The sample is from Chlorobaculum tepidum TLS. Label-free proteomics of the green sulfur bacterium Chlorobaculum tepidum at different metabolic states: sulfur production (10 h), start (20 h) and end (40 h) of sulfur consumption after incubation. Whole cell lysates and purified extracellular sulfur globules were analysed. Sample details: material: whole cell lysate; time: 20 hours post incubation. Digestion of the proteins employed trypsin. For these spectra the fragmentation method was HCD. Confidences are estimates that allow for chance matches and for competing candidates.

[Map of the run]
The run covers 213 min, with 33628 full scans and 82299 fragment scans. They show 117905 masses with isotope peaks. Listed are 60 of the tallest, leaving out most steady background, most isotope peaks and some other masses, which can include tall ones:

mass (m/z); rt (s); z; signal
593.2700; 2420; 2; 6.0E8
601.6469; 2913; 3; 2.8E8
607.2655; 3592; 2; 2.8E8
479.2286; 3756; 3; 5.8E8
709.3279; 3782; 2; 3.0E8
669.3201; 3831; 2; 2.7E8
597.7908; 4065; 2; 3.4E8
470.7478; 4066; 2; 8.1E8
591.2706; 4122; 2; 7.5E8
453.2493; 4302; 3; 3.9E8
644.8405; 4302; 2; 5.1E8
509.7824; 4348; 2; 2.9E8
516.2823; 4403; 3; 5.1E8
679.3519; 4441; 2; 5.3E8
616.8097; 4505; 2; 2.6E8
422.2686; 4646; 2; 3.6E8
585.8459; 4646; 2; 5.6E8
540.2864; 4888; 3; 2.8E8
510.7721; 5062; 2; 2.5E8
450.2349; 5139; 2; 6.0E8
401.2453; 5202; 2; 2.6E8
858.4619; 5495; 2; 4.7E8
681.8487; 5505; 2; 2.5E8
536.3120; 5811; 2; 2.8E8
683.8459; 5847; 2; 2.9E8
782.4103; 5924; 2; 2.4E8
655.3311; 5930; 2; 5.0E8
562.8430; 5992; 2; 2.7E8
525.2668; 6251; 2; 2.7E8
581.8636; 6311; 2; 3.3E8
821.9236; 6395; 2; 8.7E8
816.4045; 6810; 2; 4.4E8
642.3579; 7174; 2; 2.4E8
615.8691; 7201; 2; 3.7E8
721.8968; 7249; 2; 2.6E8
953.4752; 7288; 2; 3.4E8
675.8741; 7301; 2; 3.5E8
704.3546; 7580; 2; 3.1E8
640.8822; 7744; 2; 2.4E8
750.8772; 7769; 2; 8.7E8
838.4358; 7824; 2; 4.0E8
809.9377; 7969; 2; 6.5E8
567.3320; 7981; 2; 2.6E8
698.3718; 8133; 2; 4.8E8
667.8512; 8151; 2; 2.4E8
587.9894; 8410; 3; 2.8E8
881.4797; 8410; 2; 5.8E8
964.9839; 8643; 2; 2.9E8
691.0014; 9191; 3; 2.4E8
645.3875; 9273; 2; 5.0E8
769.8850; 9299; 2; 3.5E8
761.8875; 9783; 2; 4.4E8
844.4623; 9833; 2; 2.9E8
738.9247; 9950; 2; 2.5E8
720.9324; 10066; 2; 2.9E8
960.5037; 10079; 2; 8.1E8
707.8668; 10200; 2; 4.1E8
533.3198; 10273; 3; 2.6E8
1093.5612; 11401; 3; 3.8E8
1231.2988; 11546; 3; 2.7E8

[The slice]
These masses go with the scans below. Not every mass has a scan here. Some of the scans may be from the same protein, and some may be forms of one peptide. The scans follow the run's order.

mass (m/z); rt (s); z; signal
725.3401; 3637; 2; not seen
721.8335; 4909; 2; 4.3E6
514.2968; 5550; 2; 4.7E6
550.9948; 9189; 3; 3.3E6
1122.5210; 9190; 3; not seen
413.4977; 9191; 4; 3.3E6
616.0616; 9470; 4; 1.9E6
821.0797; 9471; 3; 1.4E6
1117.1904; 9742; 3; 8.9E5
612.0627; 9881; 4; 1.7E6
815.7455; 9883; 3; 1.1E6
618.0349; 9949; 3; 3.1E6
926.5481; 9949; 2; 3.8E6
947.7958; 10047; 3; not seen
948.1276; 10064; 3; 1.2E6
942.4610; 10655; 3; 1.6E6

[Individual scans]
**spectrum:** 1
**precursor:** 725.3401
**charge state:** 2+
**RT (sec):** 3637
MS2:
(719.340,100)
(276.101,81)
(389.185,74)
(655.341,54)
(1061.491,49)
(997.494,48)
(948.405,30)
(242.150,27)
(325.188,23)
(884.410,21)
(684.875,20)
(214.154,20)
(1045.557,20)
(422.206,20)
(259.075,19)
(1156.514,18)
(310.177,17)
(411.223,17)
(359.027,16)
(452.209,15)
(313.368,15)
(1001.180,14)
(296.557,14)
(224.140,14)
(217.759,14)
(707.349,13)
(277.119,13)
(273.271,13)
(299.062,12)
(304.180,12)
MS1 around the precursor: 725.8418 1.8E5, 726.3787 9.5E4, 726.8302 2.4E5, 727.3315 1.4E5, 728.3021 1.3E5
Identified fragments:
m/z 422.206: y3 +M[Oxidation]QK
m/z 719.340: y6 +PAE
m/z 948.405: y8 +ND
m/z 1061.491: y9 +I
m/z 276.101: b2 +M[Oxidation]Q
m/z 389.185: b3 +I
m/z 655.341: y6-64
m/z 884.410: y8-64
m/z 997.494: y9-64
m/z 259.075: b2-17
m/z 325.188: b3-64
m/z 214.154: int QI-28
m/z 242.150: int QI
Leading candidate: M[Oxidation]QIINDPAEM[Oxidation]QK - highly likely

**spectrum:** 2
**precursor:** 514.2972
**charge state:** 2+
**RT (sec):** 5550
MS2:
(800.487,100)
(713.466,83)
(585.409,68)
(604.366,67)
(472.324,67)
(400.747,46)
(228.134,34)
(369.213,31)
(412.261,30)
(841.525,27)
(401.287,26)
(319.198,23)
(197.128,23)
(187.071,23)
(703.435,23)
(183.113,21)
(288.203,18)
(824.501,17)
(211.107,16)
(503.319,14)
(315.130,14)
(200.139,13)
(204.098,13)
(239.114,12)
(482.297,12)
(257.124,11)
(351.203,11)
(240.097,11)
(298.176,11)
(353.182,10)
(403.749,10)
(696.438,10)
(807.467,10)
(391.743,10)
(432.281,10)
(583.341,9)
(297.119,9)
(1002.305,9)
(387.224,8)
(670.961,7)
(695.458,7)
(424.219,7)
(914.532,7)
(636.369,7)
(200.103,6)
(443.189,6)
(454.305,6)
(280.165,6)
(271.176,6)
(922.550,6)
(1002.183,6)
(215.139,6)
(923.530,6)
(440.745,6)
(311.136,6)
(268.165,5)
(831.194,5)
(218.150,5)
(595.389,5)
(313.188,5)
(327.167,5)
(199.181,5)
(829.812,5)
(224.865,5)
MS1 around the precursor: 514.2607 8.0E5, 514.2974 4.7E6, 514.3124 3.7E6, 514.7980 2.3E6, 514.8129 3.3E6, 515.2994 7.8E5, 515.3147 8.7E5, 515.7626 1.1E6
Identified fragments:
m/z 288.203: y2 +IR
m/z 401.287: y3 +I
m/z 472.324: y4 +A
m/z 585.409: y5 +L
m/z 713.466: y6 +Q
m/z 841.525: y7 +Q
m/z 187.071: b2 +DA
m/z 315.130: b3 +Q
m/z 443.189: b4 +Q
m/z 271.176: y2-17
m/z 696.438: y6-17
m/z 824.501: y7-17
m/z 297.119: b3-18
m/z 313.188: int QLA
Leading candidate: DAQQLAIIR - almost certain
Likely interfering peptide: INPVTAITAK/2 at m/z 514.31, with y2 218.150, b2 228.134, y3 319.198, y4 432.281, y5 503.319, y6 604.366, y7 703.435, y8 800.487, y9 914.532

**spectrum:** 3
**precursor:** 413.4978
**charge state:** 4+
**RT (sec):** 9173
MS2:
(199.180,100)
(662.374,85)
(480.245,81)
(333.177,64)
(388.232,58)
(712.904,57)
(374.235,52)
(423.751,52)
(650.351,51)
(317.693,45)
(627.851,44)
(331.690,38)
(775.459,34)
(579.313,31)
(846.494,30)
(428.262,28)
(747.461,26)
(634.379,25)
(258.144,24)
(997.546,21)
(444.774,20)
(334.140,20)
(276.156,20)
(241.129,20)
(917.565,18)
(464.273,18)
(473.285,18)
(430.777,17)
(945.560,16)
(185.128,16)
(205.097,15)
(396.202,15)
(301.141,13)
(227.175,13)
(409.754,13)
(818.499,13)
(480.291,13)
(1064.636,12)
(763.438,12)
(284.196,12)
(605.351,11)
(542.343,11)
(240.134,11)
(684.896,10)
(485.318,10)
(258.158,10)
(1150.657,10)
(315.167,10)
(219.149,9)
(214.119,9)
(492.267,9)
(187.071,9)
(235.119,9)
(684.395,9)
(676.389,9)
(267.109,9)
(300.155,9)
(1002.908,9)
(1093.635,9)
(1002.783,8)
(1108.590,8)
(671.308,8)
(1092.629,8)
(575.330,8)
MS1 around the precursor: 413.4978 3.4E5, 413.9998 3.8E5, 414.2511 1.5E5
Identified fragments:
m/z 276.156: y2 +EK
m/z 333.177: y3 +G
m/z 480.245: y4 +F
m/z 579.313: y5 +V
m/z 650.351: y6 +A
m/z 763.438: y7 +L
m/z 997.546: y9 +PH
m/z 627.851: y11(2+) +TR
m/z 684.395: y12(2+) +I
m/z 712.904: y13(2+) +G
m/z 227.175: b2 +LL
m/z 284.196: b3 +G
m/z 444.774: b8(2+)
m/z 258.144: y2-18
m/z 315.167: y3-18
m/z 199.180: a2
m/z 334.140: int FGE
m/z 428.262: int GITR
m/z 492.267: int TRPH
m/z 684.896: y12(2+) iso1
Leading candidate: LLGITRPHLAVFGEK - almost certain

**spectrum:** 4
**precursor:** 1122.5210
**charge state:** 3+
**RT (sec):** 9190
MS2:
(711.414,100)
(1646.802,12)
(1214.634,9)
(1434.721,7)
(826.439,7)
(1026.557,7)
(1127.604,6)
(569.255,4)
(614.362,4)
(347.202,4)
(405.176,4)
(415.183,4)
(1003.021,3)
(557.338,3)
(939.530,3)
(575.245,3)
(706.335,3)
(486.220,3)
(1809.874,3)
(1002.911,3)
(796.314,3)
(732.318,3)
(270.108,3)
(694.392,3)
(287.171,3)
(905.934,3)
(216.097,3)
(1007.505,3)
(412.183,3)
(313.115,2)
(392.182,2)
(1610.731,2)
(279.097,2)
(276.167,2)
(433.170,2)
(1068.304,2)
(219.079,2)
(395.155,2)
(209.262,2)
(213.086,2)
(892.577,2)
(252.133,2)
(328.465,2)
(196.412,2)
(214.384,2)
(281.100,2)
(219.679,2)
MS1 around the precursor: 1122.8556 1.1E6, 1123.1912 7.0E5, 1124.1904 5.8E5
Identified fragments:
m/z 276.167: y2 +TR
m/z 347.202: y3 +A
m/z 557.338: y5 +PI
m/z 614.362: y6 +G
m/z 711.414: y7 +P
m/z 826.439: y8 +D
m/z 939.530: y9 +I
m/z 1026.557: y10 +S
m/z 1127.604: y11 +T
m/z 1214.634: y12 +S
m/z 1434.721: y14 +GY
m/z 1646.802: y16 +PD
m/z 1809.874: y17 +Y
m/z 216.097: b3 +SAG
m/z 706.335: b7
m/z 694.392: y7-17
m/z 412.183: b5-18
m/z 575.245: b6-18
m/z 213.086: int PD
m/z 219.079: int AM[Oxidation]
m/z 252.133: int PGP
m/z 270.108: int PDG
m/z 279.097: int DY
m/z 392.182: int DYL
m/z 415.183: int PSTE
m/z 433.170: int YPDG
m/z 486.220: int PSTEA
Leading candidate: SAGVDYLFAPSTEAM[Oxidation]YPDGYSTSIDPGPIATR - highly likely

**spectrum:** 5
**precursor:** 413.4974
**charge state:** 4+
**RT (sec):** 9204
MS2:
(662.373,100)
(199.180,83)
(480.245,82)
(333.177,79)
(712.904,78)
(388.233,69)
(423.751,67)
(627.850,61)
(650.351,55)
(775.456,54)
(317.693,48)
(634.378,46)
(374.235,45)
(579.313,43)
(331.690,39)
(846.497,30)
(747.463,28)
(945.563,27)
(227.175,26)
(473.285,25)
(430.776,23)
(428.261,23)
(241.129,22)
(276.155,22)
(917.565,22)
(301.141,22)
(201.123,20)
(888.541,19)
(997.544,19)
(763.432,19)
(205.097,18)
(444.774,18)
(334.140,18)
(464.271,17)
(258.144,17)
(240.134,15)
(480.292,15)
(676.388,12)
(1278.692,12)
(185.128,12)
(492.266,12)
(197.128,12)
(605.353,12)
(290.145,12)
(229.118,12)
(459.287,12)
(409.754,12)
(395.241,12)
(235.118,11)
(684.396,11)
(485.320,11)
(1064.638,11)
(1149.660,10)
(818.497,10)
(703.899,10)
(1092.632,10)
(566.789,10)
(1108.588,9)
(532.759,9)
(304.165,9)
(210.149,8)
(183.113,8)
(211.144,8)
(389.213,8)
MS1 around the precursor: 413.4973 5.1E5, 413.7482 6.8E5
The same precursor as scan 3. The peaks in common include that scan's y4, y5, y6, y7, y9, y11(2+), y12(2+) and y13(2+).
Identified fragments:
m/z 276.155: y2 +EK
m/z 333.177: y3 +G
m/z 480.245: y4 +F
m/z 579.313: y5 +V
m/z 650.351: y6 +A
m/z 763.432: y7 +L
m/z 997.544: y9 +PH
m/z 627.850: y11(2+) +TR
m/z 684.396: y12(2+) +I
m/z 712.904: y13(2+) +G
m/z 227.175: b2 +LL
m/z 888.541: b8
m/z 444.774: b8(2+)
m/z 258.144: y2-18
m/z 703.899: y13-18(2+)
m/z 199.180: a2
m/z 304.165: int VFG
m/z 334.140: int FGE
m/z 428.261: int GITR
m/z 492.266: int TRPH
Leading candidate: LLGITRPHLAVFGEK - almost certain

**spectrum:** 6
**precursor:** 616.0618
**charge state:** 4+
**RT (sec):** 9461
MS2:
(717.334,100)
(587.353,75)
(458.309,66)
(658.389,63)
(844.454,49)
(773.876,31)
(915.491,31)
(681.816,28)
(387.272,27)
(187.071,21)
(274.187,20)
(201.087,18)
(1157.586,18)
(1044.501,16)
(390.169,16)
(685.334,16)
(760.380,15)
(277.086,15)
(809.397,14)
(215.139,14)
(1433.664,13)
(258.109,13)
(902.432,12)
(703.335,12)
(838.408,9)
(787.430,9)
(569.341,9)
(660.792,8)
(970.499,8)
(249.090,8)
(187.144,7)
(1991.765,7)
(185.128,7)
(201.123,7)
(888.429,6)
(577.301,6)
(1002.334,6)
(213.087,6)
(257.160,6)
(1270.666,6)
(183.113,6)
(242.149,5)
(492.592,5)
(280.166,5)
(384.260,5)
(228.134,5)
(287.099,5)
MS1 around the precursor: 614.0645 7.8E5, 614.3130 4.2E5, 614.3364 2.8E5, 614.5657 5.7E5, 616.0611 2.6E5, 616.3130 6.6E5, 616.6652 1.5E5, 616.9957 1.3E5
Identified fragments:
m/z 274.187: y2 +VR
m/z 387.272: y3 +L
m/z 458.309: y4 +A
m/z 587.353: y5 +E
m/z 658.389: y6 +A
m/z 787.430: y7 +E
m/z 844.454: y8 +G
m/z 915.491: y9 +A
m/z 277.086: b2 +M[Oxidation]E
m/z 390.169: b3 +I
m/z 681.816: b11(2+)
m/z 1433.664: b12 +A
m/z 717.334: b12(2+)
m/z 773.876: b13(2+) +I
m/z 809.397: b14(2+) +A
m/z 902.432: b16(2+) +GE
m/z 257.160: y2-17
m/z 569.341: y5-18
m/z 213.087: b2-64
m/z 249.090: a2
m/z 185.128: int AI
m/z 187.071: int GE
m/z 201.087: int EA
m/z 242.149: int IAG
m/z 258.109: int AGE
Leading candidate: M[Oxidation]EIDKDRTDLEAIAGEAEALVR - almost certain

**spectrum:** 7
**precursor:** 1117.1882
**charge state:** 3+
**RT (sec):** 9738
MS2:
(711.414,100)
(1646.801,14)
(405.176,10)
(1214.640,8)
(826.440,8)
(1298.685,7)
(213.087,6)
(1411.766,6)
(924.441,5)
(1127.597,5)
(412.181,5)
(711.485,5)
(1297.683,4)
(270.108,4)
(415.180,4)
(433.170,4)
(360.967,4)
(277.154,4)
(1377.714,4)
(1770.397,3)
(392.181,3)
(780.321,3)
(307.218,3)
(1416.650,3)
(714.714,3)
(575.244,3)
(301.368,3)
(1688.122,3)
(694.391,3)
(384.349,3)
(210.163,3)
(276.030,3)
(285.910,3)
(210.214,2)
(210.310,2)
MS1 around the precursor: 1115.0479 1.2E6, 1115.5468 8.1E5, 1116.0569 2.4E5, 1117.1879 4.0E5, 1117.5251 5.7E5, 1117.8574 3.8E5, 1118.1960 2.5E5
Against scan 4, this peptide measures about 16.00 Da lighter. Shared peaks include scan 4's y7, y8, y11, y12 and y16.
Identified fragments:
m/z 711.414: y7
m/z 826.440: y8 +D
m/z 1127.597: y11 +TSI
m/z 1214.640: y12 +S
m/z 1377.714: y13 +Y
m/z 1646.801: y16 +PDG
m/z 924.441: b9
m/z 694.391: y7-17
m/z 412.181: b5-18
m/z 575.244: b6-18
m/z 213.087: int PD
m/z 270.108: int PDG
m/z 277.154: int YL
m/z 392.181: int DYL
m/z 415.180: int PSTE
m/z 433.170: int YPDG
Leading candidate: SAGVDYLFAPSTEAMYPDGYSTSIDPGPIATR - about even

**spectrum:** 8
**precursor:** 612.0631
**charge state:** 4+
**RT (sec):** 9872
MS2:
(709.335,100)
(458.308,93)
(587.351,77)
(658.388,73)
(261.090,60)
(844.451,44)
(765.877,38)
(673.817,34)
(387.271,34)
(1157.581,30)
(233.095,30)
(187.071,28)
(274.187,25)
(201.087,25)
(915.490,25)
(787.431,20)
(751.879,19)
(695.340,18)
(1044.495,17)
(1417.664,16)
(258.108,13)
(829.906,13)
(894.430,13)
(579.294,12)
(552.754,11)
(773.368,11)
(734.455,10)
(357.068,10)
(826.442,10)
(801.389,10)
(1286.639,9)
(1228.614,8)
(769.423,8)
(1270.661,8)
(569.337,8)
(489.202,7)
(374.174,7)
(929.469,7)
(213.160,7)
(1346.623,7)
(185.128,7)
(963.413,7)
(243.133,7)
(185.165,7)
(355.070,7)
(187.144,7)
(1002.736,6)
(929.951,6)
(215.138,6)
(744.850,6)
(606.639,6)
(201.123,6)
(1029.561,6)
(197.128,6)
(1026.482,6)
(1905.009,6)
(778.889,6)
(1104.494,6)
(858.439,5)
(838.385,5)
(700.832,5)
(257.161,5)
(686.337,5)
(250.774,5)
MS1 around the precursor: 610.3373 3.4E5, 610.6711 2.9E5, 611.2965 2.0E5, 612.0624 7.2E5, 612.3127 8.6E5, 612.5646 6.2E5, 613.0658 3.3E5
Relative to scan 6, the neutral mass is about 15.99 Da lighter. Shared peaks include scan 6's y2, y3, y4, y5, y6, y7, y8 and y9. Shifted by that mass, divided by the ion's charge: that scan's b2 to 261.090, b3 to 374.174, b11(2+) to 673.817, b12 to 1417.664, b12(2+) to 709.335.
Identified fragments:
m/z 274.187: y2 +VR
m/z 387.271: y3 +L
m/z 458.308: y4 +A
m/z 587.351: y5 +E
m/z 658.388: y6 +A
m/z 787.431: y7 +E
m/z 844.451: y8 +G
m/z 915.490: y9 +A
m/z 261.090: b2 +ME
m/z 374.174: b3 +I
m/z 489.202: b4 +D
m/z 1104.494: b9
m/z 552.754: b9(2+)
m/z 1346.623: b11 +LE
m/z 673.817: b11(2+)
m/z 1417.664: b12 +A
m/z 709.335: b12(2+)
m/z 765.877: b13(2+) +I
m/z 801.389: b14(2+) +A
m/z 829.906: b15(2+) +G
m/z 894.430: b16(2+) +E
m/z 929.951: b17(2+) +A
m/z 257.161: y2-17
m/z 569.337: y5-18
m/z 769.423: y7-18
m/z 826.442: y8-18
m/z 233.095: a2
m/z 185.128: int AI
m/z 185.165: int LV-28
m/z 187.071: int GE
m/z 201.087: int EA
m/z 213.160: int LV
m/z 215.138: int EI-28
m/z 243.133: int EI
m/z 258.108: int AGE
Leading candidate: MEIDKDRTDLEAIAGEAEALVR - almost certain

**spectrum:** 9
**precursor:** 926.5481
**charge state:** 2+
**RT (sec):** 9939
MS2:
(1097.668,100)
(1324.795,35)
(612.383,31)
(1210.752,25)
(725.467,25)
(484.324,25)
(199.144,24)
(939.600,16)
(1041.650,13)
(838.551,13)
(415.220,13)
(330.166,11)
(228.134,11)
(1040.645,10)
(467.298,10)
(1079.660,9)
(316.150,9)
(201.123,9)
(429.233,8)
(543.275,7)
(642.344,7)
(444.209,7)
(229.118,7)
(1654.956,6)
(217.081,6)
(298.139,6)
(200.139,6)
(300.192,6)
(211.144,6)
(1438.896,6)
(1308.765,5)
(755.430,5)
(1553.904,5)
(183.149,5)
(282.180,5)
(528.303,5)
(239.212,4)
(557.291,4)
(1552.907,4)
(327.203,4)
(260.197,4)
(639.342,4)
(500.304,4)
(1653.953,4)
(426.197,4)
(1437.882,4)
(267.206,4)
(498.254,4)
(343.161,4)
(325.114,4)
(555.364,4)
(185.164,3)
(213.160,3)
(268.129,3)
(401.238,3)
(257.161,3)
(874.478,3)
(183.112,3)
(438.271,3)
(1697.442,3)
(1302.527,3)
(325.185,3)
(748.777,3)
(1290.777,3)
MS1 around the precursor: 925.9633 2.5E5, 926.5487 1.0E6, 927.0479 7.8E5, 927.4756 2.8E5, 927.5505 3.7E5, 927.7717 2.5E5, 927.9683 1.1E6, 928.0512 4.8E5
Identified fragments:
m/z 484.324: y4
m/z 555.364: y5 +A
m/z 612.383: y6 +G
m/z 725.467: y7 +L
m/z 838.551: y8 +I
m/z 939.600: y9 +T
m/z 1040.645: y10 +T
m/z 1097.668: y11 +G
m/z 1210.752: y12 +I
m/z 1324.795: y13 +N
m/z 1437.882: y14 +L
m/z 1552.907: y15 +D
m/z 1653.953: y16 +T
m/z 199.144: b2 +VV
m/z 300.192: b3 +T
m/z 415.220: b4 +D
m/z 528.303: b5 +L
m/z 642.344: b6 +N
m/z 755.430: b7 +I
m/z 257.161: y2-17
m/z 467.298: y4-17
m/z 1079.660: y11-18
m/z 282.180: b3-18
m/z 500.304: a5
m/z 183.112: int VT-18
m/z 183.149: int PI-28
m/z 185.164: int IV-28
m/z 200.139: int LN-28
m/z 201.123: int VT
m/z 211.144: int PI
m/z 213.160: int IV
m/z 217.081: int TD
m/z 228.134: int LN
m/z 229.118: int DL
m/z 298.139: int VTD-18
m/z 316.150: int VTD
m/z 330.166: int TDL
m/z 343.161: int DLN
m/z 429.233: int VTDL
m/z 444.209: int TDLN
m/z 1041.650: y10 iso1
m/z 1438.896: y14 iso1
m/z 1553.904: y15 iso1
m/z 1654.956: y16 iso1
Leading candidate: VVTDLNIGTTILGAPIVR - almost certain

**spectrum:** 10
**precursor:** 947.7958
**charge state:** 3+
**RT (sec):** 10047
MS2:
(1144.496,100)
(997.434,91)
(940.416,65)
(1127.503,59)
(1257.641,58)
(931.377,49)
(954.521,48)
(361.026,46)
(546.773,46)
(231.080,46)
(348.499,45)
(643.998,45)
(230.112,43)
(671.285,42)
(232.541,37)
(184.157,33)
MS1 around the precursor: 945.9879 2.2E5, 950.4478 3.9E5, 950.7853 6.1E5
Identified fragments:
m/z 940.416: y7
m/z 997.434: y8 +G
m/z 1144.496: y9 +F
m/z 1257.641: b12
m/z 230.112: int AGT
Leading candidate: AHAGTVIM[Oxidation]TIFVNPTQFGPNEDFYR - about even

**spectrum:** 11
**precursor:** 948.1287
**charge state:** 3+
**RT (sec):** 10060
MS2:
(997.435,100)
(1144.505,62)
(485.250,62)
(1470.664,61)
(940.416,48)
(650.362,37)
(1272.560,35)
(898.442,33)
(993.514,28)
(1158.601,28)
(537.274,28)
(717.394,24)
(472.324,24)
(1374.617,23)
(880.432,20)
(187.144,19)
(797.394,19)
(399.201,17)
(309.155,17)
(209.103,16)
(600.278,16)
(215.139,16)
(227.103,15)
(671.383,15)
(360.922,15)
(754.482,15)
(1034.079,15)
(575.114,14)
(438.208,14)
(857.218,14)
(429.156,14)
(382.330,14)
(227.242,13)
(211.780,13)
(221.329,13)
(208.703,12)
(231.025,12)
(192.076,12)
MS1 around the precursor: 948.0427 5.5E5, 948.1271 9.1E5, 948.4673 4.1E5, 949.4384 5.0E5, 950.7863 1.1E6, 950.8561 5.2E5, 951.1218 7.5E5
Identified fragments:
m/z 485.250: y3 +FYR
m/z 600.278: y4 +D
m/z 940.416: y7 +PNE
m/z 997.435: y8 +G
m/z 1144.505: y9 +F
m/z 1272.560: y10 +Q
m/z 1470.664: y12 +PT
m/z 209.103: b2 +AH
m/z 438.208: b5 +AGT
m/z 537.274: b6 +V
m/z 650.362: b7 +I
m/z 797.394: b8 +M[Oxidation]
m/z 399.201: b8(2+)
m/z 898.442: b9 +T
m/z 1158.601: b11 +IF
m/z 880.432: b9-18
m/z 993.514: b10-18
m/z 187.144: int TI-28
m/z 215.139: int TI
Leading candidate: AHAGTVIM[Oxidation]TIFVNPTQFGPNEDFYR picked at isotope +1 - almost certain

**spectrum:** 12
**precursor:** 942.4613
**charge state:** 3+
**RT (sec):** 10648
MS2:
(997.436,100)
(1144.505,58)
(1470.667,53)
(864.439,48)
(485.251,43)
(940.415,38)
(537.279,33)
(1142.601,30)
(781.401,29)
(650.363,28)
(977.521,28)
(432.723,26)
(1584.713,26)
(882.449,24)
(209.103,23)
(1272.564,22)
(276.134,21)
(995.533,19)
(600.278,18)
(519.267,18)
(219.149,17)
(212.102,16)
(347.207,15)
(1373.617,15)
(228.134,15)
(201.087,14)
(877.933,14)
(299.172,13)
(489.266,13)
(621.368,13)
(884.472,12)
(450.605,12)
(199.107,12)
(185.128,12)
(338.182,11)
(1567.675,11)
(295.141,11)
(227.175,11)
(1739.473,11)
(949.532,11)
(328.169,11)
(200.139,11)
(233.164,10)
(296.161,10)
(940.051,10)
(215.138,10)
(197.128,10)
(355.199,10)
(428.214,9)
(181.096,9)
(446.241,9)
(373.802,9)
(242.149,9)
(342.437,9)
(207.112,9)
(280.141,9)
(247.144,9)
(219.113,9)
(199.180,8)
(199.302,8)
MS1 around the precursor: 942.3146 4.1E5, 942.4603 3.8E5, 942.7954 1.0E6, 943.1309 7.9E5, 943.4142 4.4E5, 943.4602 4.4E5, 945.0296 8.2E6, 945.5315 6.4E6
Identified fragments:
m/z 338.182: y2 +YR
m/z 485.251: y3 +F
m/z 600.278: y4 +D
m/z 940.415: y7 +PNE
m/z 997.436: y8 +G
m/z 1144.505: y9 +F
m/z 1272.564: y10 +Q
m/z 1373.617: y11 +T
m/z 1470.667: y12 +P
m/z 1584.713: y13 +N
m/z 209.103: b2 +AH
m/z 280.141: b3 +A
m/z 537.279: b6 +GTV
m/z 650.363: b7 +I
m/z 781.401: b8 +M
m/z 882.449: b9 +T
m/z 995.533: b10 +I
m/z 1142.601: b11 +F
m/z 1567.675: y13-17
m/z 519.267: b6-18
m/z 864.439: b9-18
m/z 432.723: b9-18(2+)
m/z 977.521: b10-18
m/z 489.266: b10-18(2+)
m/z 181.096: int PT-18
m/z 197.128: int TI-18
m/z 199.107: int PT
m/z 212.102: int NP
m/z 215.138: int TI
m/z 219.149: int FV-28
m/z 247.144: int FV
m/z 276.134: int QF
Leading candidate: AHAGTVIMTIFVNPTQFGPNEDFYR - almost certain

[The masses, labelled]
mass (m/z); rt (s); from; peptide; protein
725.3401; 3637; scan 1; M[Oxidation]QIINDPAEM[Oxidation]QK; panC
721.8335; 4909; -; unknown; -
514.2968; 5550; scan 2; DAQQLAIIR; panC
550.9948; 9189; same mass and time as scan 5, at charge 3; LLGITRPHLAVFGEK; panC
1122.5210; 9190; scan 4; SAGVDYLFAPSTEAM[Oxidation]YPDGYSTSIDPGPIATR; panC
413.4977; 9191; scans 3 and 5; LLGITRPHLAVFGEK; panC
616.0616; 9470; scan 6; M[Oxidation]EIDKDRTDLEAIAGEAEALVR; panC
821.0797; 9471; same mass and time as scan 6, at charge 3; M[Oxidation]EIDKDRTDLEAIAGEAEALVR; panC
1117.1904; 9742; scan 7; SAGVDYLFAPSTEAMYPDGYSTSIDPGPIATR (uncertain); panC, if the peptide is right
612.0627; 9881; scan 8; MEIDKDRTDLEAIAGEAEALVR; panC
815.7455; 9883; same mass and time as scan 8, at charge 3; MEIDKDRTDLEAIAGEAEALVR; panC
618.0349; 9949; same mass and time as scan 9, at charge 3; VVTDLNIGTTILGAPIVR; panC
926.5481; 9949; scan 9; VVTDLNIGTTILGAPIVR; panC
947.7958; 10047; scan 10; AHAGTVIM[Oxidation]TIFVNPTQFGPNEDFYR (uncertain); panC, if the peptide is right
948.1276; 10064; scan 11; AHAGTVIM[Oxidation]TIFVNPTQFGPNEDFYR picked at isotope +1; panC
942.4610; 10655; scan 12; AHAGTVIMTIFVNPTQFGPNEDFYR; panC

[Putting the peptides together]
- Scans 1, 2, 3, 4, 5, 6, 8, 9, 11 and 12: 7 peptides of Pantothenate synthetase (panC, Q8KBY5). These scans cover residues 1-12, 46-70, 84-115, 135-158, 160-177 and 211-232 of its 284 residues. Scans 7 and 10 may belong here too.